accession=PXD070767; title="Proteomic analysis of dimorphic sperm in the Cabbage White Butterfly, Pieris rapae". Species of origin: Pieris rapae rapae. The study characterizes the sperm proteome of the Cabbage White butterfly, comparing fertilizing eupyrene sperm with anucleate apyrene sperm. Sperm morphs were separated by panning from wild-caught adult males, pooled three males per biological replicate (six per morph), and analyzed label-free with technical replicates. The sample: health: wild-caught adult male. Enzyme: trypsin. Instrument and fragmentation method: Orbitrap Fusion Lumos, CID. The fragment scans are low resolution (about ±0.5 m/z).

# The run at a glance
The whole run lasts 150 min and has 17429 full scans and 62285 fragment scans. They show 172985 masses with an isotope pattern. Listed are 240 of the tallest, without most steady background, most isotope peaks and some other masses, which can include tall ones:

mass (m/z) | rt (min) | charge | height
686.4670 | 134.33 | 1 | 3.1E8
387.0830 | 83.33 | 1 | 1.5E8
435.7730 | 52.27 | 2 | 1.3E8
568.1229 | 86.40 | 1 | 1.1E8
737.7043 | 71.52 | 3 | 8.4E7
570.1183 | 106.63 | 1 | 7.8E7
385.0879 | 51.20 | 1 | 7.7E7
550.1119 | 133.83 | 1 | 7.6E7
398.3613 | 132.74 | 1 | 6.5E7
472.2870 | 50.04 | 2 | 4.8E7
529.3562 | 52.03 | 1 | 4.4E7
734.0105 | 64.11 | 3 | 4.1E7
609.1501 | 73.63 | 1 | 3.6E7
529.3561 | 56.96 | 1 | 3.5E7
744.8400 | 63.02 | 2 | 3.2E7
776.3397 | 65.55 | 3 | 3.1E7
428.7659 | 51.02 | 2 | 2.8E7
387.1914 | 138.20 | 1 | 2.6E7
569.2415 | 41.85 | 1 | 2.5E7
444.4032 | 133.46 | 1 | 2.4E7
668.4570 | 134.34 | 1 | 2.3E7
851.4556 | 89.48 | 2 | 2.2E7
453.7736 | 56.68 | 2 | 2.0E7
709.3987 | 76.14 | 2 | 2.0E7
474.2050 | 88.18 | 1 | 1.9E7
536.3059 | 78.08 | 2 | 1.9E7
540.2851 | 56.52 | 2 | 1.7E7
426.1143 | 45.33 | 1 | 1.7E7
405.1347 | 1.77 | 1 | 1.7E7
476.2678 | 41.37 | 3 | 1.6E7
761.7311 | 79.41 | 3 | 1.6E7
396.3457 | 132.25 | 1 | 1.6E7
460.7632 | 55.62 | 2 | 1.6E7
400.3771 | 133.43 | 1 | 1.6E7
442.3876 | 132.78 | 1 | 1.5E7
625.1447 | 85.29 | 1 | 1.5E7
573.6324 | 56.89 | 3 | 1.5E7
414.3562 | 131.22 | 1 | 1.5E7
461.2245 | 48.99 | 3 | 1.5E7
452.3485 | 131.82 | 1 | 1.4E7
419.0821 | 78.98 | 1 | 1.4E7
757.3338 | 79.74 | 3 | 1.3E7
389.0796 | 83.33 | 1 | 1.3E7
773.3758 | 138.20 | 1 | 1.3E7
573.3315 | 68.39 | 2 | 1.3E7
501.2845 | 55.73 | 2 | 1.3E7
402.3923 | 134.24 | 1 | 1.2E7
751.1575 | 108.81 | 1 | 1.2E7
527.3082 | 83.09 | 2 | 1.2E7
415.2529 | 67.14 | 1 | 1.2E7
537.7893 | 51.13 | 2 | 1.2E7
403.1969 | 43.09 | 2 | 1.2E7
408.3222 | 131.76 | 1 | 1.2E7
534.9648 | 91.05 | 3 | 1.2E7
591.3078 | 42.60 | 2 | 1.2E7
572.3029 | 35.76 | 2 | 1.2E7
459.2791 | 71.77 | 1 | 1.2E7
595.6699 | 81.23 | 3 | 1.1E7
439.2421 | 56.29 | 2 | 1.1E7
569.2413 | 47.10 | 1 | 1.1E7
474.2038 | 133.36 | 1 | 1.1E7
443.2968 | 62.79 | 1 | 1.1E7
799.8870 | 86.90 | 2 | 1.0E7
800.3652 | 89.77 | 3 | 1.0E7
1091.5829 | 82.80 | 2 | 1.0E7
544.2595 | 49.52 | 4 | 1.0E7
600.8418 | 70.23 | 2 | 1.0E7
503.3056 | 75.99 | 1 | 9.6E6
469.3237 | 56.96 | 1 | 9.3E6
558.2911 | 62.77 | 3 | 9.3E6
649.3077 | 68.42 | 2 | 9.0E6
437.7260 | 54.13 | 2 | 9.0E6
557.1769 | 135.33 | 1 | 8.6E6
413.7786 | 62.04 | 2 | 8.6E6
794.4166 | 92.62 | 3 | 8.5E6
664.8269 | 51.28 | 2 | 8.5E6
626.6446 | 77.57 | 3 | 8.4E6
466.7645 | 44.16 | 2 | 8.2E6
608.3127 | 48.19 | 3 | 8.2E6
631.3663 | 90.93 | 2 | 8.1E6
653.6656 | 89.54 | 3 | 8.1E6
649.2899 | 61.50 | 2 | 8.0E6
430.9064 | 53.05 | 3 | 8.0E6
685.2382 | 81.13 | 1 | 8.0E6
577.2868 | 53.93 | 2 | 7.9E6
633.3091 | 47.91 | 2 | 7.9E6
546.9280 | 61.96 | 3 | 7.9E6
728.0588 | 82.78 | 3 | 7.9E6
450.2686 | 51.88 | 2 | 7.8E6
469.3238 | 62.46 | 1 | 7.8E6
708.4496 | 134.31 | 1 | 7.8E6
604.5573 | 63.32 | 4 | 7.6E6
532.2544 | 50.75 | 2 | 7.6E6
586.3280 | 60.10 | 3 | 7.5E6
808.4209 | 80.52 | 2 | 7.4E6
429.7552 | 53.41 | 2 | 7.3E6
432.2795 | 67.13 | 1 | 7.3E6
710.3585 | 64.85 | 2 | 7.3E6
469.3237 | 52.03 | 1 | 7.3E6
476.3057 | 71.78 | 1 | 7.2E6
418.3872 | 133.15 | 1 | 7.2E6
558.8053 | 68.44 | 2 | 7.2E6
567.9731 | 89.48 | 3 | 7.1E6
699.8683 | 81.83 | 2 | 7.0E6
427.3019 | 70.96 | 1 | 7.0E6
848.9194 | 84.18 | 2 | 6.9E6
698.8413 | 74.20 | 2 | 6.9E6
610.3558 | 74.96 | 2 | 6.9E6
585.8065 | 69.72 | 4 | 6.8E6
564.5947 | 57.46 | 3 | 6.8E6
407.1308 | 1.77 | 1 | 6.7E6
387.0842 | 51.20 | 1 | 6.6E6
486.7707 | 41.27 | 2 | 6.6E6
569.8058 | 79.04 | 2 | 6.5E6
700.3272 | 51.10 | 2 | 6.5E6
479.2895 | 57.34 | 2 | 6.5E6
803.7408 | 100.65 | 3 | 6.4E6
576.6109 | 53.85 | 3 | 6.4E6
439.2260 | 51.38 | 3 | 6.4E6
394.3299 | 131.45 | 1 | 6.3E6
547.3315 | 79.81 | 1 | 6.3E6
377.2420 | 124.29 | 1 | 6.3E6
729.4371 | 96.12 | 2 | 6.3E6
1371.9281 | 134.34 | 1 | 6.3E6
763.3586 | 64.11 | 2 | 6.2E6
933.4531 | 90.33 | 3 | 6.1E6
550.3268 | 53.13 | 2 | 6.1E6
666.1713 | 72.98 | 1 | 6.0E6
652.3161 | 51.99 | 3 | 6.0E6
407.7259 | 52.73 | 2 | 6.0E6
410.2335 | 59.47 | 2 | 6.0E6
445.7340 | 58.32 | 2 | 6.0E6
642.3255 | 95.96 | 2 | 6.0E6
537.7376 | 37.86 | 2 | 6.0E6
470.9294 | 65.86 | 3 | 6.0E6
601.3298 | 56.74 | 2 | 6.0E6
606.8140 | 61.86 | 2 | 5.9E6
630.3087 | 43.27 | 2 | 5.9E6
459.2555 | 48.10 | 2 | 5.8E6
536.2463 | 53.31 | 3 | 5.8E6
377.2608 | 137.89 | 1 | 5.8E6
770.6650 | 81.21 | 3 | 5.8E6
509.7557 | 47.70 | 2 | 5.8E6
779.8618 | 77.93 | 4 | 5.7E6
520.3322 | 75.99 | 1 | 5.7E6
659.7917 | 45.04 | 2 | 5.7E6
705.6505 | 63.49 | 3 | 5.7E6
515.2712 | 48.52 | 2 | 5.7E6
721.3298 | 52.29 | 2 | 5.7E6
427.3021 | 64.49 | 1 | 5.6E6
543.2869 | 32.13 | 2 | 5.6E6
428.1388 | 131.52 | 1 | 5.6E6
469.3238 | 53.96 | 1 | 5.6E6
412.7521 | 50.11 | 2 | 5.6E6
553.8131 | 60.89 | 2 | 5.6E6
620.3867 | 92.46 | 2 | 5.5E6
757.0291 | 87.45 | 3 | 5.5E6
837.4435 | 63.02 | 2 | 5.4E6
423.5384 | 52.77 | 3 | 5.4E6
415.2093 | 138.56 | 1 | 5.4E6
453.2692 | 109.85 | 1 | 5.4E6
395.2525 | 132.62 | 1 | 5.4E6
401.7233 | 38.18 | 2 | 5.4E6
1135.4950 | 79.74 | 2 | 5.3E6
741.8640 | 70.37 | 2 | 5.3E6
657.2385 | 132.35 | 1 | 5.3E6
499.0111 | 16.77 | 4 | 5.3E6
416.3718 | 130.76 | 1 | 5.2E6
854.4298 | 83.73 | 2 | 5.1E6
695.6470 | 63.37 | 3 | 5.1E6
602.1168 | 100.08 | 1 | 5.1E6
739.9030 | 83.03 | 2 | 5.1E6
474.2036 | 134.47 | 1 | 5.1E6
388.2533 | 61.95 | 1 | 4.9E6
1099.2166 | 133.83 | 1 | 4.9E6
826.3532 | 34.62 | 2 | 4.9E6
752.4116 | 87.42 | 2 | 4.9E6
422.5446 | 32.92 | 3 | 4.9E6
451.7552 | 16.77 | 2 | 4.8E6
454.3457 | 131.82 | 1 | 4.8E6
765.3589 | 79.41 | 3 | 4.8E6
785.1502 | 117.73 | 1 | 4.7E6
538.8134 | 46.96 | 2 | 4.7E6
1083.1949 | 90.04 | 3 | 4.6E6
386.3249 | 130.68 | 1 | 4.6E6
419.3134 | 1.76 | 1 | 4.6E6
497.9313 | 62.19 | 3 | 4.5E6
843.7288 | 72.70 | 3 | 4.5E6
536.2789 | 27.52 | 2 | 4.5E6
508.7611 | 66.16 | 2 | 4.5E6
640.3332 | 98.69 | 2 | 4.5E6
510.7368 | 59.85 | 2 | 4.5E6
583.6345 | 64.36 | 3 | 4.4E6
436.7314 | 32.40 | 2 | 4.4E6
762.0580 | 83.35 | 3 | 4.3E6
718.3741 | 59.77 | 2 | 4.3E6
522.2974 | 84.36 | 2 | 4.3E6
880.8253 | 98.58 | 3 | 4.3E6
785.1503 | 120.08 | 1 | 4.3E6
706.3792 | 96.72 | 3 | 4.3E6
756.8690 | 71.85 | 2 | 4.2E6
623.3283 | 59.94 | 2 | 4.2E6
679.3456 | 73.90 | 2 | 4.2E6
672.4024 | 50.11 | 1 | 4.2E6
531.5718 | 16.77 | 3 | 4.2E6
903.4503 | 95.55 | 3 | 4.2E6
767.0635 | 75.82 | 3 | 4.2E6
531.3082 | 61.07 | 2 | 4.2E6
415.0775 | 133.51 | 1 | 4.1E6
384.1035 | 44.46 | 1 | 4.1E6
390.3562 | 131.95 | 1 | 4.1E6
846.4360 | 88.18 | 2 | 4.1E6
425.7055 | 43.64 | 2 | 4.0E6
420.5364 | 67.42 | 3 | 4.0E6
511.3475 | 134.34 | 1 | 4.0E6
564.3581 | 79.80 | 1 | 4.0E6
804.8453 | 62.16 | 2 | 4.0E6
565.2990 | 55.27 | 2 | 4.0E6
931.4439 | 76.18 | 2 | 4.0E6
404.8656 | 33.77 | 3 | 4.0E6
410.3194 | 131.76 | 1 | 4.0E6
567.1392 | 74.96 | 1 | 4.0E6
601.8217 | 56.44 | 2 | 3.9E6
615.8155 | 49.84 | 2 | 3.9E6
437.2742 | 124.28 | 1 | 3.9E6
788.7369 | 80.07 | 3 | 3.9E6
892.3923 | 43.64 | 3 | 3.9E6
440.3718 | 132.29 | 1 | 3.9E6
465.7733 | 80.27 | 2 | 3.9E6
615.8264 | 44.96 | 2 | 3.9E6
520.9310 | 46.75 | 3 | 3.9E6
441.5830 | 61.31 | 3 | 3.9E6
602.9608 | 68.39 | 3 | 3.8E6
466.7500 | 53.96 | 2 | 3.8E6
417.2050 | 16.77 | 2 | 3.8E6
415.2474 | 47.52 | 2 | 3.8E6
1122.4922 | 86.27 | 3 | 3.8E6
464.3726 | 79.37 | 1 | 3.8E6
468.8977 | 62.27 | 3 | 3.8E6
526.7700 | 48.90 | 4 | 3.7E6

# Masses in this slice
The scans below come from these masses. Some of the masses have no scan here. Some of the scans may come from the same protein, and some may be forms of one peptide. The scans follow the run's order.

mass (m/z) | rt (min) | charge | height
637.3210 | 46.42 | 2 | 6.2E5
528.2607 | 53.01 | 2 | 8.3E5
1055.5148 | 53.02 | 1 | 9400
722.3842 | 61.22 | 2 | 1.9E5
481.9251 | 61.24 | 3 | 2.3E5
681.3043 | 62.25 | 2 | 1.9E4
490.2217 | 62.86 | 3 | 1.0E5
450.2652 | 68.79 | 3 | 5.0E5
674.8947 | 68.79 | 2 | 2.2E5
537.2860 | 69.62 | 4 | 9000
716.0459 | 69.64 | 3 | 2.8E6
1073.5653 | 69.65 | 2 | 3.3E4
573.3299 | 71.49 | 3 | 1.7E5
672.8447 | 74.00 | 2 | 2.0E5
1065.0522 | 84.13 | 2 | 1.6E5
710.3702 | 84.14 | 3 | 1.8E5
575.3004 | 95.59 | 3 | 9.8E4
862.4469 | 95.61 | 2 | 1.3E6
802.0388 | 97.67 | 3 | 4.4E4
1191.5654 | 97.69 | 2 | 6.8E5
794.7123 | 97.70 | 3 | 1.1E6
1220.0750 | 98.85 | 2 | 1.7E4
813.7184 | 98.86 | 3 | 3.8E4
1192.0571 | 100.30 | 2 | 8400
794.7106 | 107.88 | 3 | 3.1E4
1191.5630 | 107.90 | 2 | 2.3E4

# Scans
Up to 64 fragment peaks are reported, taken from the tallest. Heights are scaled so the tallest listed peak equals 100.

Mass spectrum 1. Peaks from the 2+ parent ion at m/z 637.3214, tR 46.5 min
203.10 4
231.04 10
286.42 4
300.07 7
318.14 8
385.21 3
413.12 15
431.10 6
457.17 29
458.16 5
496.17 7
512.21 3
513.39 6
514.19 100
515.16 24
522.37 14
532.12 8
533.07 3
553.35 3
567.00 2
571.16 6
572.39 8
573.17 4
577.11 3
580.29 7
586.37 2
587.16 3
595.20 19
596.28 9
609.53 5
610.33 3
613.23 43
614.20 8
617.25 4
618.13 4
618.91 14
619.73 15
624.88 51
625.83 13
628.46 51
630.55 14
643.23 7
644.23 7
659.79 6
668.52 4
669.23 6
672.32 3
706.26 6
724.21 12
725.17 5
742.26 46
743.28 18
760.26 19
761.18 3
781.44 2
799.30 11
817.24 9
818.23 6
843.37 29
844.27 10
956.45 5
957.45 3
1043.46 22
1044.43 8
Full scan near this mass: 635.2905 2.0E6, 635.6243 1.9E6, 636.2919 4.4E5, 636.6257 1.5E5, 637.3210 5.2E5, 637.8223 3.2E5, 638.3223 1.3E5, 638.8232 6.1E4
Peak identities:
- 203.10: a2
- 231.04: b2
- 300.07: b3-H2O
- 318.14: b3
- 413.12: b4-H2O
- 431.10: b4
- 457.17: y4
- 458.16: y4 13C
- 496.17: y5-H2O
- 514.19: y5
- 515.16: y5 13C
- 522.37: y10²⁺
- 532.12: b5
- 533.07: b5 13C
- 613.23: b6-H2O
- 614.20: b6-H2O 13C
- 628.46: parent-H2O²⁺
- 643.23: y6
- 724.21: y7-H2O
- 725.17: y7-H2O 13C
- 742.26: y7
- 743.28: y7 13C
- 760.26: b7
- 761.18: b7 13C
- 799.30: b8-H2O
- 817.24: b8
- 818.23: b8 13C
- 843.37: y8
- 844.27: y8 13C
- 956.45: y9
- 1043.46: y10
- 1044.43: y10 13C
Candidate: TESLTVEGPANR [98%]
From: Uncharacterized protein (PIBRA_LOCUS5244, A0A9P0TBM8, Pieris brassicae)

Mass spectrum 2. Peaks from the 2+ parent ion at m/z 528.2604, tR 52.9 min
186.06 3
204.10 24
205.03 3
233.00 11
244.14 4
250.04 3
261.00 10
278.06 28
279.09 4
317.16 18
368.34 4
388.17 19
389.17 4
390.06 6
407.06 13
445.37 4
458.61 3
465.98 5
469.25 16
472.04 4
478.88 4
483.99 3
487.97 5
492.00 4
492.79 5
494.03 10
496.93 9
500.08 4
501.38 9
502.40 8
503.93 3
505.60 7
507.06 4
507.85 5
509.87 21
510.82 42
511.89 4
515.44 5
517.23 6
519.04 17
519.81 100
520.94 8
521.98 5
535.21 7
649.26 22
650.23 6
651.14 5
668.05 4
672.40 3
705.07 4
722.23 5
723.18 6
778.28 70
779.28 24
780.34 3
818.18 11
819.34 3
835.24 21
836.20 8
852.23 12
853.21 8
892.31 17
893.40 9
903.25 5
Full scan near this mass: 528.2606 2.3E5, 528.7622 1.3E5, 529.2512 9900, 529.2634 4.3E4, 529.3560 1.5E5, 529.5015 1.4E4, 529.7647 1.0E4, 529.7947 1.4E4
Peak identities:
- 186.06: y2-H2O
- 204.10: y2
- 250.04: a2
- 261.00: b2-NH3
- 278.06: b2
- 317.16: y3
- 388.17: y4
- 390.06: b3-NH3
- 407.06: b3
- 517.23: y5-H2O
- 519.04: parent-H2O²⁺
- 535.21: y5
- 649.26: y6
- 722.23: b6-NH3
- 778.28: y7
- 779.28: y7 13C
- 835.24: b7-NH3
- 836.20: b7-NH3 13C
- 852.23: b7
- 853.21: b7 13C
- 892.31: y8 or b8-NH3
Candidate: YNENFALGK [99%]
From: Uncharacterized protein (PIBRA_LOCUS5244, A0A9P0TBM8, Pieris brassicae)

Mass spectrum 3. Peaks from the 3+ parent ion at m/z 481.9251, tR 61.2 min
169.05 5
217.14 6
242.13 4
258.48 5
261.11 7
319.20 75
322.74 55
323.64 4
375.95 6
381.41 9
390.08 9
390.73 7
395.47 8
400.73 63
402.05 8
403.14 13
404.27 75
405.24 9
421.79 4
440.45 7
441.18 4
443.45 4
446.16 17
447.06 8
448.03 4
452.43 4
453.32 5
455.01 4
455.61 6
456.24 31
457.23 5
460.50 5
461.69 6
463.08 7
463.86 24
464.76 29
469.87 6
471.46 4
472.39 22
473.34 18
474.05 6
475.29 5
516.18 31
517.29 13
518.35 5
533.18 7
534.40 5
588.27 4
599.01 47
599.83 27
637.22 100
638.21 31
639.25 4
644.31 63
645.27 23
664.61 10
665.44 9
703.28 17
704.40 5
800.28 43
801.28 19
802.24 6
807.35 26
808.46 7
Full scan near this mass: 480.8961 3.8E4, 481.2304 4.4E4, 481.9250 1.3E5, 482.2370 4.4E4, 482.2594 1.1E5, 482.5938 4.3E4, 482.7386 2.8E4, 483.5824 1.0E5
Peak identities:
- 319.20: y5²⁺
- 322.74: b5²⁺
- 400.73: y6²⁺
- 403.14: b3
- 404.27: b6²⁺
- 464.76: y7²⁺
- 516.18: b4
- 517.29: b4 13C
- 637.22: y5
- 638.21: y5 13C
- 644.31: b5 or y10²⁺
- 800.28: y6
- 801.28: y6 13C
- 807.35: b6
- 808.46: b6 13C
Candidate: RFVLQYPYTEK [99%]
From: Uncharacterized protein (PIBRA_LOCUS13192, A0A9P0XIB8, Pieris brassicae)

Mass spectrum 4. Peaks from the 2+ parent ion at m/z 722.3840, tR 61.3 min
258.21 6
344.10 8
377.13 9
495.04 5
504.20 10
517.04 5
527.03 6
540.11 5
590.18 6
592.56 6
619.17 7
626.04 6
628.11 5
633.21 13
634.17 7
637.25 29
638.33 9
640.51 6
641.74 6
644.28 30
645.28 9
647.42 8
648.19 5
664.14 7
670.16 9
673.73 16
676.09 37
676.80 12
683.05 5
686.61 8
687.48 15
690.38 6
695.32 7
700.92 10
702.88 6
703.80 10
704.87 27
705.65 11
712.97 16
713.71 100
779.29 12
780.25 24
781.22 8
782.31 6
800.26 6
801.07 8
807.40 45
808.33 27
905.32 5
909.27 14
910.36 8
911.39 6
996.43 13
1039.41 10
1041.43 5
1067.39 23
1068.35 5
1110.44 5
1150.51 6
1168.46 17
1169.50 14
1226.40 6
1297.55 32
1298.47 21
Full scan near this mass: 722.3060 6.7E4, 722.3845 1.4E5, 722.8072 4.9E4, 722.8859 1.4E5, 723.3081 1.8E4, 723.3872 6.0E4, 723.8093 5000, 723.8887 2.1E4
Same neutral mass as scan 3, at another charge and at about the same time. Recurring here: scan 3's b6, y5 and y6.
Peak identities:
- 377.13: y3
- 540.11: y4
- 619.17: y5-H2O
- 637.25: y5
- 638.33: y5 13C
- 644.28: b5
- 645.28: b5 13C
- 713.71: parent-H2O²⁺
- 800.26: y6
- 807.40: b6
- 808.33: b6 13C
- 1041.43: y8
- 1067.39: b8
- 1068.35: b8 13C
- 1150.51: b9-H2O
- 1168.46: b9
- 1169.50: b9 13C
- 1297.55: b10
- 1298.47: b10 13C
Candidate: RFVLQYPYTEK [99%]
From: Uncharacterized protein (PIBRA_LOCUS13192, A0A9P0XIB8, Pieris brassicae)

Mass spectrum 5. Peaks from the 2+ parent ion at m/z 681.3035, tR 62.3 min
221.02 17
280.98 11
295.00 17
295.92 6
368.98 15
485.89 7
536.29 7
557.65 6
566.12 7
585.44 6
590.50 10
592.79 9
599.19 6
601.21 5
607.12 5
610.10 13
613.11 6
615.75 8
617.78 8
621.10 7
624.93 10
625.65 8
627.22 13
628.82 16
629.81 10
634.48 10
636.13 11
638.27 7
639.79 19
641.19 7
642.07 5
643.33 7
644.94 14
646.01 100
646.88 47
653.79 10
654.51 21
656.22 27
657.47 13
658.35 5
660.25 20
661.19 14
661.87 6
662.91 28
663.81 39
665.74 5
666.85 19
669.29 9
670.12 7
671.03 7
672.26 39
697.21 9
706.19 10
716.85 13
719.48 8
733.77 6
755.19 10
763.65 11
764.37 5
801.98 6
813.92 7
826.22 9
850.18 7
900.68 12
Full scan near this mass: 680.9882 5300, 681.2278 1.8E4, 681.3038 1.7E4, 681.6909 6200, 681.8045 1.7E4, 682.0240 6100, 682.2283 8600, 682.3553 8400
Peak identities:
- 221.02: b2
- 536.29: b4
- 599.19: y5
- 607.12: b5
- 638.27: y6-H2O
- 656.22: y6
- 672.26: parent-H2O²⁺
- 706.19: b6
- 755.19: y7
- 826.22: y8
- 850.18: b8
Candidate: GYEWAVGSSDYK [99%]
From: Protein DEK (PIBRA_LOCUS4358, A0A9P0T7Z0, Pieris brassicae)

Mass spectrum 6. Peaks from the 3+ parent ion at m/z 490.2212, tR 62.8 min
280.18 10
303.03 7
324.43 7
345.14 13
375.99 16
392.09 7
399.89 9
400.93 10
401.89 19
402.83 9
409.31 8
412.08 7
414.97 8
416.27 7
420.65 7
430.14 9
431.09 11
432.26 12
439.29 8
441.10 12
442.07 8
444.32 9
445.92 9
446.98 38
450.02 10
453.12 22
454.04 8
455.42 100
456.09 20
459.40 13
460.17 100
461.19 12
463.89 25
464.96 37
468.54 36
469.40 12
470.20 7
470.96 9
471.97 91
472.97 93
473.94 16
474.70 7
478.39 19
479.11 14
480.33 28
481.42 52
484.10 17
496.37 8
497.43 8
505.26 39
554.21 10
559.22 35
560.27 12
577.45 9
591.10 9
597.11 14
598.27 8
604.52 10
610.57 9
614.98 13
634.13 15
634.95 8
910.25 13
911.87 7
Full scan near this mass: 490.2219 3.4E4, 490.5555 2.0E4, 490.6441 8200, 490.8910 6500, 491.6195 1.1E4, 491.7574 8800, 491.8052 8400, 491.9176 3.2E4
Peak identities: -
Candidate: no confident match

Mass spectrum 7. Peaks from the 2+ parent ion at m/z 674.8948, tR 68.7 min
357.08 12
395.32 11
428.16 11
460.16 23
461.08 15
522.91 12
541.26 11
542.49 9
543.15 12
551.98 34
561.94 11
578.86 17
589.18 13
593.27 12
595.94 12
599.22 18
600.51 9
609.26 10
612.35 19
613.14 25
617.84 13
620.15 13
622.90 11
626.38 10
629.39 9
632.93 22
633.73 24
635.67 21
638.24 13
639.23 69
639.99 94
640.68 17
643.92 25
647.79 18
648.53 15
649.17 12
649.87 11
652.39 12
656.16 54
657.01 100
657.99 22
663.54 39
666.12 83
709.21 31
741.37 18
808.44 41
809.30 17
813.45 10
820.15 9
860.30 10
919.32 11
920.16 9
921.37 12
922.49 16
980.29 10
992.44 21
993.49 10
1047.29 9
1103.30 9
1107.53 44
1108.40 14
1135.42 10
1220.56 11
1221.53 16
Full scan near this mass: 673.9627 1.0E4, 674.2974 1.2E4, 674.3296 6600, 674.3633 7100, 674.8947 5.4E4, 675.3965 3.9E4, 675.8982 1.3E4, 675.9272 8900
Peak identities:
- 357.08: b3
- 428.16: b4
- 541.26: b5
- 666.12: parent-H2O²⁺
- 709.21: y6
- 741.37: b7
- 808.44: y7
- 809.30: y7 13C
- 921.37: y8
- 992.44: y9
- 993.49: y9 13C
- 1107.53: y10
- 1108.40: y10 13C
- 1220.56: y11
Candidate: KLDALVTFSNLK [99%]
From: Uncharacterized protein (PIBRA_LOCUS5244, A0A9P0TBM8, Pieris brassicae)

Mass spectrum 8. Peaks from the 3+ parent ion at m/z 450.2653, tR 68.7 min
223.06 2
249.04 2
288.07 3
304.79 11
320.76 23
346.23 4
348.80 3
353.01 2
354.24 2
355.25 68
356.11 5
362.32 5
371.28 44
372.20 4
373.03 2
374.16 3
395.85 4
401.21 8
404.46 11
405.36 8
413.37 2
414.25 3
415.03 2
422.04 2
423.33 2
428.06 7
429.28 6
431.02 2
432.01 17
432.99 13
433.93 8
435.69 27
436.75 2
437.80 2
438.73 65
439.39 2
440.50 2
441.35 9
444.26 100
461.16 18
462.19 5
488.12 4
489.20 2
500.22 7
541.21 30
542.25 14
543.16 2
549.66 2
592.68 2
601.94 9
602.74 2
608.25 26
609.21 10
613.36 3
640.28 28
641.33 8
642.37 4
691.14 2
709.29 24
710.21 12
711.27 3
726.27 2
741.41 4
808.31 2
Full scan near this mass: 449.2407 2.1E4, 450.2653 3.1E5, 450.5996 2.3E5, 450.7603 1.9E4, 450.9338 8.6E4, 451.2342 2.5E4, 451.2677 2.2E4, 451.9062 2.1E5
The same neutral mass as scan 7, at another charge and at about the same time. Recurring here: scan 7's b4, b5, b7, y6 and y7.
Peak identities:
- 304.79: y5²⁺
- 320.76: b6²⁺
- 355.25: y6²⁺
- 371.28: b7²⁺
- 374.16: y3
- 404.46: y7²⁺
- 428.06: b4
- 435.69: b8-H2O²⁺
- 444.26: parent-H2O³⁺
- 461.16: y4
- 462.19: y4 13C
- 541.21: b5
- 542.25: b5 13C
- 601.94: b11²⁺ or y11-H2O²⁺
- 608.25: y5
- 609.21: y5 13C
- 640.28: b6
- 641.33: b6 13C
- 709.29: y6
- 710.21: y6 13C
- 741.41: b7
- 808.31: y7
Candidate: KLDALVTFSNLK [99%]
From: Uncharacterized protein (PIBRA_LOCUS5244, A0A9P0TBM8, Pieris brassicae)

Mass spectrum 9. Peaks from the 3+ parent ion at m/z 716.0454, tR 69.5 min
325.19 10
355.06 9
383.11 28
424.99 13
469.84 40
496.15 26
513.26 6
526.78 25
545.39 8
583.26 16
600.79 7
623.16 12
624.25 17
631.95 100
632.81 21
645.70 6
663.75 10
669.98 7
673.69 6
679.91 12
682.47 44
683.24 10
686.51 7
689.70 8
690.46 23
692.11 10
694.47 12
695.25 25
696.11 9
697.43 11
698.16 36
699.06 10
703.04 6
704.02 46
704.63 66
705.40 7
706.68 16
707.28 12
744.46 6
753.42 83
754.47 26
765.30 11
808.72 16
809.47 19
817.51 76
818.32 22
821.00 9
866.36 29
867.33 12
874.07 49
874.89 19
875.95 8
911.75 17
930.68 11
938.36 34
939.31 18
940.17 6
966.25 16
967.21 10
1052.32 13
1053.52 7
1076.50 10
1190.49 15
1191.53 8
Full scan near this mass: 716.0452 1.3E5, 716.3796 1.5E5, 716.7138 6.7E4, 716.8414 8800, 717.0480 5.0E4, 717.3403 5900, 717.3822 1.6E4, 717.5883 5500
Peak identities:
- 469.84: y8²⁺
- 513.26: b5
- 526.78: y9²⁺
- 545.39: y15³⁺
- 583.26: y10²⁺ or y16³⁺
- 624.25: b6-NH3
- 631.95: y11²⁺
- 682.47: y12²⁺
- 694.47: b7-H2O
- 744.46: y14-H2O²⁺
- 753.42: y14²⁺
- 817.51: y15²⁺
- 874.07: y16²⁺
- 930.68: y17²⁺
- 938.36: y8
- 939.31: y8 13C
- 966.25: y18²⁺
- 1052.32: y9
- 1053.52: y9 13C
Candidate: QSALLQAATPINPSDDVIHR [99%]
From: Uncharacterized protein (PIBRA_LOCUS13192, A0A9P0XIB8, Pieris brassicae)

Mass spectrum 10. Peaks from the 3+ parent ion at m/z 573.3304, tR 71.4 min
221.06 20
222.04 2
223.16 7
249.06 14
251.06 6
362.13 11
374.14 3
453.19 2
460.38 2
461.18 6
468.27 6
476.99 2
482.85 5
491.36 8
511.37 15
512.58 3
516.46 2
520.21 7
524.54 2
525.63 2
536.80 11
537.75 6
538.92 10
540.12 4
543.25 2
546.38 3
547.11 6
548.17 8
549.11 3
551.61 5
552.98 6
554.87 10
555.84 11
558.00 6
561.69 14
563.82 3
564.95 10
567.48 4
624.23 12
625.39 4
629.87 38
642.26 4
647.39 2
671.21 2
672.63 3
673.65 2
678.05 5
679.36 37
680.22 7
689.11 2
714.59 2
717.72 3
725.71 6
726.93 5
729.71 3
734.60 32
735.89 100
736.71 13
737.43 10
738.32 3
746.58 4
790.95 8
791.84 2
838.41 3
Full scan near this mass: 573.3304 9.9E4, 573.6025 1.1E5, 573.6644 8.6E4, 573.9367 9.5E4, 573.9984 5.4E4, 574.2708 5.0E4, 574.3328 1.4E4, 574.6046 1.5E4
Peak identities:
- 223.16: a2
- 251.06: b2
- 374.14: y3
- 491.36: b9²⁺
- 511.37: y4
- 538.92: b10-H2O²⁺
- 624.23: y5
- 625.39: y5 13C
- 679.36: b6
- 680.22: b6 13C
- 734.60: y13²⁺
- 737.43: y6
- 738.32: y6 13C
- 790.95: y14²⁺
- 838.41: y7
Candidate: HIIAIMSNTLIHNIK [99%]
From: Uncharacterized protein (PIBRA_LOCUS5244, A0A9P0TBM8, Pieris brassicae)

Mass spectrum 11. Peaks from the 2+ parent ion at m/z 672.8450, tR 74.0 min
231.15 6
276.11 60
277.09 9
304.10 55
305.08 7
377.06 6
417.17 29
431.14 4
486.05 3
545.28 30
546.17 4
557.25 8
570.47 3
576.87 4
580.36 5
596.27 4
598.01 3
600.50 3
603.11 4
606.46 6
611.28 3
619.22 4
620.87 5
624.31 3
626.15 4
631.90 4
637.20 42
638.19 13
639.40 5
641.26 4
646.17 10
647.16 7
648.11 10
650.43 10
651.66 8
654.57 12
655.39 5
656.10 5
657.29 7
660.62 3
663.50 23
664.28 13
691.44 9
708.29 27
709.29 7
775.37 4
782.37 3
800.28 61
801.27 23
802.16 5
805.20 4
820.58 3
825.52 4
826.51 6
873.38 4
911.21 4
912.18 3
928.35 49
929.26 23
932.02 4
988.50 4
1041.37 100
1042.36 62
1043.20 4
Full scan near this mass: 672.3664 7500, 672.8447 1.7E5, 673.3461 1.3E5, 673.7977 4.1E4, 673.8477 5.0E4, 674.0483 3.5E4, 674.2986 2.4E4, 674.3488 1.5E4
Against scan 4, this peptide measures about 99.08 Da lighter. The peaks in common include that scan's y3, y5, y6 and y8. Shifted by that mass: that scan's b5 to 545.28 (b4 here), b6 to 708.29 (b5 here).
Peak identities:
- 276.11: y2 or a2
- 304.10: b2
- 377.06: y3
- 417.17: b3
- 545.28: b4
- 546.17: b4 13C
- 619.22: y5-H2O
- 637.20: y5
- 638.19: y5 13C
- 708.29: b5
- 709.29: b5 13C
- 782.37: y6-H2O
- 800.28: y6
- 801.27: y6 13C
- 928.35: y7
- 929.26: y7 13C
- 1041.37: y8
- 1042.36: y8 13C
Candidate: [Carbamidomethyl]-FVLQYPYTEK [85%]
From: Uncharacterized protein (PIBRA_LOCUS13192, A0A9P0XIB8, Pieris brassicae)

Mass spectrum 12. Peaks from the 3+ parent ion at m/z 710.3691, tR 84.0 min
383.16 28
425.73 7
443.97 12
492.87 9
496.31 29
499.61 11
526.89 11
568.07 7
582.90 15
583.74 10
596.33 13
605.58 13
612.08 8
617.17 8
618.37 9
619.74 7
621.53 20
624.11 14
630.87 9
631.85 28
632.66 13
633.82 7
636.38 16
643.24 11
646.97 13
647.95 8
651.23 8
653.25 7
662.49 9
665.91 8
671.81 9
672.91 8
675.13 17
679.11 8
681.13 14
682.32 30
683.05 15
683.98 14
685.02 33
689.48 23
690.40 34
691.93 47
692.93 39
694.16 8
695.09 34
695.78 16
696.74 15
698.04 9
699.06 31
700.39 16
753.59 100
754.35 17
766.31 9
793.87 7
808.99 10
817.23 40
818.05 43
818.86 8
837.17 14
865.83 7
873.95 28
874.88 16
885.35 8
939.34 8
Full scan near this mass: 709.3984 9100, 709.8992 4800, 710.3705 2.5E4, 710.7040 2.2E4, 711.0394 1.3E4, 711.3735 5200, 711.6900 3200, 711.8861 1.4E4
Against scan 9, the neutral mass is about 17.03 Da lighter. The peaks in common include that scan's y11²⁺, y12²⁺, y14²⁺, y15²⁺ and y16²⁺. Shifted by that mass: that scan's b5 to 496.31.
Peak identities:
- 383.16: b4
- 496.31: b5
- 596.33: b12²⁺ or a6
- 631.85: y11²⁺
- 682.32: y12²⁺
- 753.59: y14²⁺
- 766.31: b8
- 817.23: y15²⁺
- 873.95: y16²⁺
Candidate: [Gln->pyro-Glu]-QSALLQAATPINPSDDVIHR [99%]
From: Uncharacterized protein (PIBRA_LOCUS13192, A0A9P0XIB8, Pieris brassicae)

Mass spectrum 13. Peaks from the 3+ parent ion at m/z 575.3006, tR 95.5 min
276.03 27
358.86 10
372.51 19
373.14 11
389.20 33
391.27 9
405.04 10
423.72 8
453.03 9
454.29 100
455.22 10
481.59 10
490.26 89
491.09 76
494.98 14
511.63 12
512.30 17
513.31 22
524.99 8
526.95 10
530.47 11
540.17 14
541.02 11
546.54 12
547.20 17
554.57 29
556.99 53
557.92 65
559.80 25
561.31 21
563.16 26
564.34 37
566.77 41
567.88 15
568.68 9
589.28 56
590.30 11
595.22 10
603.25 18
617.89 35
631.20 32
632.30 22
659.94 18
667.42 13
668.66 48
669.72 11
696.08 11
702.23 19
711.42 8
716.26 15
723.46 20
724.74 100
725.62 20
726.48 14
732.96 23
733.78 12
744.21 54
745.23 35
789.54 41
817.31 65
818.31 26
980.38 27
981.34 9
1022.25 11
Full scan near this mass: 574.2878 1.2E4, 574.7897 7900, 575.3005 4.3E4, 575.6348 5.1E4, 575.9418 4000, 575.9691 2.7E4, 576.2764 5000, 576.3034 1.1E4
Peak identities:
- 276.03: b2
- 373.14: b3
- 389.20: y3
- 454.29: b8²⁺
- 490.26: y4
- 511.63: b9²⁺
- 547.20: y9²⁺
- 589.28: y5
- 590.30: y5 13C
- 603.25: a6
- 617.89: b11²⁺
- 631.20: b6
- 668.66: b12²⁺
- 702.23: y6
- 724.74: y13²⁺
- 732.96: b13²⁺
- 744.21: b7
- 789.54: b14²⁺
- 817.31: y7
- 818.31: y7 13C
- 980.38: y8
- 981.34: y8 13C
Candidate: FQPGSNLYDLVTELK [99%]
From: Uncharacterized protein (PIBRA_LOCUS13192, A0A9P0XIB8, Pieris brassicae)

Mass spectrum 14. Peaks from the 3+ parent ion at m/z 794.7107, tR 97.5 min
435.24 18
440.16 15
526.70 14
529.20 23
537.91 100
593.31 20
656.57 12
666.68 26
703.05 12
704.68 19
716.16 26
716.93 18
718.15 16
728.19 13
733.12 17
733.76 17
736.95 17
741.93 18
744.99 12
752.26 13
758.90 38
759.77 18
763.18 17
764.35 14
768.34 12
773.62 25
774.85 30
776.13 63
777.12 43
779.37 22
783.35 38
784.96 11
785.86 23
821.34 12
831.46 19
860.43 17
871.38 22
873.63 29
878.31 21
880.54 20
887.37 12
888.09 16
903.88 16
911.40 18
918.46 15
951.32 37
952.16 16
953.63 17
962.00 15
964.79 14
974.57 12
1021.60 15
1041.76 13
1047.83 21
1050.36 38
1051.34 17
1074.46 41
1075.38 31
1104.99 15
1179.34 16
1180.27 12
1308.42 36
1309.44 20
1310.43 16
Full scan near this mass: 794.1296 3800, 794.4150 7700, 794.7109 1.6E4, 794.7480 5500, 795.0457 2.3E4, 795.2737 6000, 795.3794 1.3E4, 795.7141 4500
Peak identities:
- 435.24: y3
- 537.91: y9²⁺
- 666.68: y11²⁺
- 764.35: y6
- 860.43: b15²⁺ or y7-H2O
- 878.31: y7
- 880.54: y15²⁺
- 951.32: b8
- 952.16: b8 13C
- 974.57: b17²⁺
- 1047.83: b18²⁺
- 1050.36: b9
- 1051.34: b9 13C
- 1074.46: y9
- 1075.38: y9 13C
- 1179.34: b10
- 1180.27: b10 13C
- 1308.42: b11
- 1309.44: b11 13C
Candidate: TGDYWNDVVEEPVNTDLFLR [90%]
From: a variant or close relative of Uncharacterized protein (PIBRA_LOCUS13192, A0A9P0XIB8, Pieris brassicae)

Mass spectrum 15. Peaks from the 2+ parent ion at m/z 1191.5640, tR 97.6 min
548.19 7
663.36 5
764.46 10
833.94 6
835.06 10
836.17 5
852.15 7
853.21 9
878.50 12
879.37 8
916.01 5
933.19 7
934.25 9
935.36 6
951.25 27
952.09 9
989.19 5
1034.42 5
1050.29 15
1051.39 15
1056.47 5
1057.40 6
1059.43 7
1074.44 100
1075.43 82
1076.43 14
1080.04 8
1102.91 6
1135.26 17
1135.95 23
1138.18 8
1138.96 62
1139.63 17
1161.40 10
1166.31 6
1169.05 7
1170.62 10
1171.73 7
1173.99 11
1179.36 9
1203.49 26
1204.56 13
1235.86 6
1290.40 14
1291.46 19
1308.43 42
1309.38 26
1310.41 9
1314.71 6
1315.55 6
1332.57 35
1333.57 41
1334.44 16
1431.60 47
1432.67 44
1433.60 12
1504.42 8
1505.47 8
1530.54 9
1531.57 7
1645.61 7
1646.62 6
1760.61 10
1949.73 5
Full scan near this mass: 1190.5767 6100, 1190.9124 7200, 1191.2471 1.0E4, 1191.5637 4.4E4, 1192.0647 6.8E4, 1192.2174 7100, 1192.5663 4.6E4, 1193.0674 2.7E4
Same neutral mass as scan 14, at another charge and at about the same time. The peaks in common include scan 14's b8, b9, b10, b11, y6, y7 and y9.
Peak identities:
- 548.19: y4
- 663.36: y5
- 764.46: y6
- 835.06: b7-NH3
- 836.17: b7-NH3 13C
- 852.15: b7
- 878.50: y7
- 879.37: y7 13C
- 933.19: b8-H2O
- 934.25: b8-NH3
- 935.36: b8-NH3 13C
- 951.25: b8
- 952.09: b8 13C
- 1050.29: b9
- 1056.47: y9-H2O
- 1057.40: y9-NH3
- 1074.44: y9
- 1075.43: y9 13C
- 1161.40: b10-H2O
- 1179.36: b10
- 1203.49: y10
- 1204.56: y10 13C
- 1290.40: b11-H2O
- 1291.46: b11-NH3
- 1308.43: b11
- 1309.38: b11 13C
- 1332.57: y11
- 1431.60: y12
- 1432.67: y12 13C
- 1504.42: b13
- 1505.47: b13 13C
- 1530.54: y13
- 1531.57: y13 13C
- 1645.61: y14
- 1646.62: y14 13C
Candidate: TGDYWNDVVEEPVNTDLFLR [99%]
From: a variant or close relative of Uncharacterized protein (PIBRA_LOCUS13192, A0A9P0XIB8, Pieris brassicae)

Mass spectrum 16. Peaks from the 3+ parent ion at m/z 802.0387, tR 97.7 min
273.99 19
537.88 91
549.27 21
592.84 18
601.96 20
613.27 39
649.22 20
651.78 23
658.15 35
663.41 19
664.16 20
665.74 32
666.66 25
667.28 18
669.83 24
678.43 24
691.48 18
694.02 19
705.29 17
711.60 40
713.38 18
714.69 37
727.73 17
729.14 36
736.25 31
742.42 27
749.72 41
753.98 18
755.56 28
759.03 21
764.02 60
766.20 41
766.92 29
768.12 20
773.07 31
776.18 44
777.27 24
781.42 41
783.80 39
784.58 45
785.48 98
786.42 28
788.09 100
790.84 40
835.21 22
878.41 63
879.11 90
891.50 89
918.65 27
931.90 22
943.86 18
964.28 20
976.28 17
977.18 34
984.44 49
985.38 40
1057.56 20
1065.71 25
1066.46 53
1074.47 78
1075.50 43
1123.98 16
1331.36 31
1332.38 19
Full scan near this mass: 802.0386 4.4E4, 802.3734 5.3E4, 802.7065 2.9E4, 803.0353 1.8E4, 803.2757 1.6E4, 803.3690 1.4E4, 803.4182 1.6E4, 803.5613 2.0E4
Against scan 15, the neutral mass is about 21.98 Da heavier. The peaks in common include scan 15's y5, y7 and y9.
Peak identities:
- 273.99: b3
- 537.88: y9²⁺
- 601.96: y10²⁺
- 663.41: y5
- 665.74: b11²⁺
- 667.28: y11²⁺
- 705.29: b12-H2O²⁺
- 714.69: b12²⁺
- 764.02: b13²⁺ or y6
- 766.20: y13²⁺
- 878.41: y7
- 891.50: y15²⁺
- 977.18: y8
- 984.44: y16²⁺
- 1066.46: y17²⁺
- 1074.47: y9
- 1075.50: y9 13C
- 1123.98: y18²⁺
Candidate: TGDYWNDVVEEPVNTDLFLR with a sodium ion in place of a proton (+21.982 Da) (unlocalised) [90%]
From: a variant or close relative of Uncharacterized protein (PIBRA_LOCUS13192, A0A9P0XIB8, Pieris brassicae)

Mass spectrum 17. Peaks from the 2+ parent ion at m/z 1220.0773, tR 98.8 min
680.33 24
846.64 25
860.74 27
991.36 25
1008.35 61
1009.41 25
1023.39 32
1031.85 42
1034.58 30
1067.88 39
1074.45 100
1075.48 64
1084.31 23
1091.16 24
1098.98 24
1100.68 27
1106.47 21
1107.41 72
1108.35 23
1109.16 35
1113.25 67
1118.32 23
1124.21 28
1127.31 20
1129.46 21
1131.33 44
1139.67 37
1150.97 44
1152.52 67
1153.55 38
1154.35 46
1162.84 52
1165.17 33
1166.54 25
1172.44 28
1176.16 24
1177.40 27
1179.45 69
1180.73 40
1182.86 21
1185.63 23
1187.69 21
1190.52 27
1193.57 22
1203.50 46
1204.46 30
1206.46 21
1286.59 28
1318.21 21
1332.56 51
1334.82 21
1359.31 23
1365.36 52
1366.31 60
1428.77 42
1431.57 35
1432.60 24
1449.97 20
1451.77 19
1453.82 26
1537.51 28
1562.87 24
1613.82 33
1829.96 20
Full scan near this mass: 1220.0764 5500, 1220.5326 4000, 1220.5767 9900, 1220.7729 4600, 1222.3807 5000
Peak identities:
- 680.33: b5
- 991.36: b8-NH3
- 1008.35: b8
- 1009.41: b8 13C
- 1074.45: y9
- 1075.48: y9 13C
- 1107.41: b9
- 1108.35: b9 13C
- 1203.50: y10
- 1204.46: y10 13C
- 1332.56: y11
- 1365.36: b11
- 1431.57: y12
- 1432.60: y12 13C
Candidate: [Carbamidomethyl]-TGDYWNDVVEEPVNTDLFLR [35%]
From: a variant or close relative of Uncharacterized protein (PIBRA_LOCUS13192, A0A9P0XIB8, Pieris brassicae), if the peptide is right

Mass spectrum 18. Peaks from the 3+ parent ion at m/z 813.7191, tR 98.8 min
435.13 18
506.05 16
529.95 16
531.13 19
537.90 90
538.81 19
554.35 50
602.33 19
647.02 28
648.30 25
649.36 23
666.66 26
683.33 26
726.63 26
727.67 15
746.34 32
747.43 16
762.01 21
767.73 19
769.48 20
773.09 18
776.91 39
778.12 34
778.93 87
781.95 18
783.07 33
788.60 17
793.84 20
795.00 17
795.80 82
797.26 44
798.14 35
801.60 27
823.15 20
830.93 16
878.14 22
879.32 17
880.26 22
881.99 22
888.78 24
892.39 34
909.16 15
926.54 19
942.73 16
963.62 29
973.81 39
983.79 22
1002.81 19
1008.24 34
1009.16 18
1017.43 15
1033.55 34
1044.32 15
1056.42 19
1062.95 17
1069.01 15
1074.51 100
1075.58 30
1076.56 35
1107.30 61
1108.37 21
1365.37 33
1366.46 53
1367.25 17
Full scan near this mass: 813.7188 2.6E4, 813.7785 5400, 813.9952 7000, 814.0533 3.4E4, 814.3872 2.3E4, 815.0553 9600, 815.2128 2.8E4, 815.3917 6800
Compared with scan 15, the neutral mass is about 57.02 Da heavier. Recurring here: scan 15's y7 and y9. Moved by the same mass: scan 15's b7 to 909.16, b8 to 1008.24, b9 to 1107.30, b11 to 1365.37.
Peak identities:
- 435.13: y3
- 531.13: y4-NH3
- 537.90: y9²⁺
- 602.33: y10²⁺
- 666.66: y11²⁺
- 683.33: b11²⁺
- 823.15: y14²⁺
- 878.14: y7
- 888.78: b15²⁺
- 909.16: b7
- 973.81: y16²⁺
- 1002.81: b17²⁺
- 1008.24: b8
- 1009.16: b8 13C
- 1056.42: y9-H2O
- 1074.51: y9
- 1075.58: y9 13C
- 1076.56: b18²⁺
- 1107.30: b9
- 1108.37: b9 13C
- 1365.37: b11
Candidate: [Carbamidomethyl]-TGDYWNDVVEEPVNTDLFLR [65%]
From: a variant or close relative of Uncharacterized protein (PIBRA_LOCUS13192, A0A9P0XIB8, Pieris brassicae), if the peptide is right

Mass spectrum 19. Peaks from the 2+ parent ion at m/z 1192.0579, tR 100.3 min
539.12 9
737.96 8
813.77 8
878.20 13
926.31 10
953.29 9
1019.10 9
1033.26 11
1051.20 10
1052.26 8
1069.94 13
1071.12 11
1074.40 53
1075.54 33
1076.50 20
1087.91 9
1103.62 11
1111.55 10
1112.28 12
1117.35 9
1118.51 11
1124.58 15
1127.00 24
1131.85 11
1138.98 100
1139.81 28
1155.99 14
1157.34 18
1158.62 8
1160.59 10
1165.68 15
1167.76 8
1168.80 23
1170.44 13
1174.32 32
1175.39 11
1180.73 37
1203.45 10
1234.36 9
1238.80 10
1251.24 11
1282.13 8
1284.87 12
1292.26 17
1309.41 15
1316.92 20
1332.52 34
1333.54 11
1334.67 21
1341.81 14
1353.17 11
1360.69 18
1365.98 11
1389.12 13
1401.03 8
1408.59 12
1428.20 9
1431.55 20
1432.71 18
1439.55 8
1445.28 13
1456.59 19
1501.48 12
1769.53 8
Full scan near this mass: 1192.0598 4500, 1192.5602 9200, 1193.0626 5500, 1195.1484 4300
Relative to scan 15, the neutral mass is about 0.99 Da heavier. Shared peaks include scan 15's y7, y9, y10, y11 and y12.
Peak identities:
- 737.96: b6
- 878.20: y7
- 1033.26: b9-H2O
- 1051.20: b9
- 1052.26: b9 13C
- 1074.40: y9
- 1075.54: y9 13C
- 1203.45: y10
- 1309.41: b11
- 1332.52: y11
- 1333.54: y11 13C
- 1431.55: y12
- 1432.71: y12 13C
Candidate: TGDYWN[Deamidated]DVVEEPVNTDLFLR [75%]
From: a variant or close relative of Uncharacterized protein (PIBRA_LOCUS13192, A0A9P0XIB8, Pieris brassicae), if the peptide is right

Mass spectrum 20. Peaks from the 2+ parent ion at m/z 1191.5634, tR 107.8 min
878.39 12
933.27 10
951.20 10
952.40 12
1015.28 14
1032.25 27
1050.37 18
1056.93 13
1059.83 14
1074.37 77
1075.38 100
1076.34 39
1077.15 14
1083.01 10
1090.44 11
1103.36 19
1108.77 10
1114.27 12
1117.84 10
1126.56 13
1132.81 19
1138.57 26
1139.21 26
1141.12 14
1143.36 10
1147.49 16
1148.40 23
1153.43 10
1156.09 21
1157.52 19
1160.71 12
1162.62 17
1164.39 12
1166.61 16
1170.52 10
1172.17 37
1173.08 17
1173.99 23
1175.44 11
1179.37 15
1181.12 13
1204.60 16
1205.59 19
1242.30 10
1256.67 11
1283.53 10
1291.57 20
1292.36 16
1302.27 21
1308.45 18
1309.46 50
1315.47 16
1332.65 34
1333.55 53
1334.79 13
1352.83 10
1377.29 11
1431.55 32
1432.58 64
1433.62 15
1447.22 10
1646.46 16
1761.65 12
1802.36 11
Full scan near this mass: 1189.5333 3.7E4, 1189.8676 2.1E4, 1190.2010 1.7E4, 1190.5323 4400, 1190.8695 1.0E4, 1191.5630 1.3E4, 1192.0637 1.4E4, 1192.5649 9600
The same precursor as scan 15, but 10 min later. The peaks in common include scan 15's b8, b9, b10, b11, y7, y9, y11 and y12.
Peak identities:
- 878.39: y7
- 933.27: b8-H2O
- 951.20: b8
- 1050.37: b9
- 1074.37: y9
- 1141.12: y19²⁺
- 1179.37: b10
- 1308.45: b11
- 1332.65: y11
- 1431.55: y12
Candidate: TGDYWNDVVEEPVNTDLFLR [90%]
From: a variant or close relative of Uncharacterized protein (PIBRA_LOCUS13192, A0A9P0XIB8, Pieris brassicae)

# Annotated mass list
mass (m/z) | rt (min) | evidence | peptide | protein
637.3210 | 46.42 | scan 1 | TESLTVEGPANR | Uncharacterized protein (A0A9P0TBM8)
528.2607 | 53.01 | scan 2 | YNENFALGK | Uncharacterized protein (A0A9P0TBM8)
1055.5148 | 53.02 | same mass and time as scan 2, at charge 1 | YNENFALGK | Uncharacterized protein (A0A9P0TBM8)
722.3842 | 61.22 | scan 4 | RFVLQYPYTEK | Uncharacterized protein (A0A9P0XIB8)
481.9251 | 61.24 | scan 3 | RFVLQYPYTEK | Uncharacterized protein (A0A9P0XIB8)
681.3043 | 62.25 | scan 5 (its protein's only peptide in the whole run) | GYEWAVGSSDYK | Protein DEK (A0A9P0T7Z0) (rests on one peptide)
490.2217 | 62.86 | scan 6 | unknown | -
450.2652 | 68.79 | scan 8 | KLDALVTFSNLK | Uncharacterized protein (A0A9P0TBM8)
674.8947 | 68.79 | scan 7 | KLDALVTFSNLK | Uncharacterized protein (A0A9P0TBM8)
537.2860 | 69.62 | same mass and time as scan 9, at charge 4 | QSALLQAATPINPSDDVIHR | Uncharacterized protein (A0A9P0XIB8)
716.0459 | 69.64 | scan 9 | QSALLQAATPINPSDDVIHR | Uncharacterized protein (A0A9P0XIB8)
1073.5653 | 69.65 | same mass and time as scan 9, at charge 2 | QSALLQAATPINPSDDVIHR | Uncharacterized protein (A0A9P0XIB8)
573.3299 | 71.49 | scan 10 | HIIAIMSNTLIHNIK | Uncharacterized protein (A0A9P0TBM8)
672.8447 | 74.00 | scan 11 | [Carbamidomethyl]-FVLQYPYTEK | Uncharacterized protein (A0A9P0XIB8)
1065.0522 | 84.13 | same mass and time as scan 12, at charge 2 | [Gln->pyro-Glu]-QSALLQAATPINPSDDVIHR | Uncharacterized protein (A0A9P0XIB8)
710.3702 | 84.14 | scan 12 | [Gln->pyro-Glu]-QSALLQAATPINPSDDVIHR | Uncharacterized protein (A0A9P0XIB8)
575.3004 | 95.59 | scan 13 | FQPGSNLYDLVTELK | Uncharacterized protein (A0A9P0XIB8)
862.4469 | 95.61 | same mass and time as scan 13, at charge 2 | FQPGSNLYDLVTELK | Uncharacterized protein (A0A9P0XIB8)
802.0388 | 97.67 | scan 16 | TGDYWNDVVEEPVNTDLFLR, carrying a sodium ion in place of a proton (+21.982 Da) at an undetermined site | a variant or close relative of Uncharacterized protein (A0A9P0XIB8)
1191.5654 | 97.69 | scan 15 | TGDYWNDVVEEPVNTDLFLR | a variant or close relative of Uncharacterized protein (A0A9P0XIB8)
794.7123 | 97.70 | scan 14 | TGDYWNDVVEEPVNTDLFLR | a variant or close relative of Uncharacterized protein (A0A9P0XIB8)
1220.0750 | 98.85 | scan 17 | [Carbamidomethyl]-TGDYWNDVVEEPVNTDLFLR (only a guess) | a variant or close relative of Uncharacterized protein (A0A9P0XIB8), if the peptide is right
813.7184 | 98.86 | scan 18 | [Carbamidomethyl]-TGDYWNDVVEEPVNTDLFLR (uncertain) | a variant or close relative of Uncharacterized protein (A0A9P0XIB8), if the peptide is right
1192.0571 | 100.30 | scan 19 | TGDYWN[Deamidated]DVVEEPVNTDLFLR (uncertain) | a variant or close relative of Uncharacterized protein (A0A9P0XIB8), if the peptide is right
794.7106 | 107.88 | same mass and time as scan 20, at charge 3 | TGDYWNDVVEEPVNTDLFLR | a variant or close relative of Uncharacterized protein (A0A9P0XIB8)
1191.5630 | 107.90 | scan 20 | TGDYWNDVVEEPVNTDLFLR | a variant or close relative of Uncharacterized protein (A0A9P0XIB8)

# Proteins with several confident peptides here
- Scans 1, 2, 7, 8 and 10: 4 peptides of Uncharacterized protein (PIBRA_LOCUS5244, A0A9P0TBM8, Pieris brassicae). These scans cover residues 23-34, 88-99, 111-125 and 224-232 of its 237 residues.
- Scans 3, 4, 9, 11, 12, 13, 14, 15, 16 and 20: 5 peptides of Uncharacterized protein (PIBRA_LOCUS13192, A0A9P0XIB8, Pieris brassicae) or of its close relatives. Scans 17, 18 and 19 may belong here too.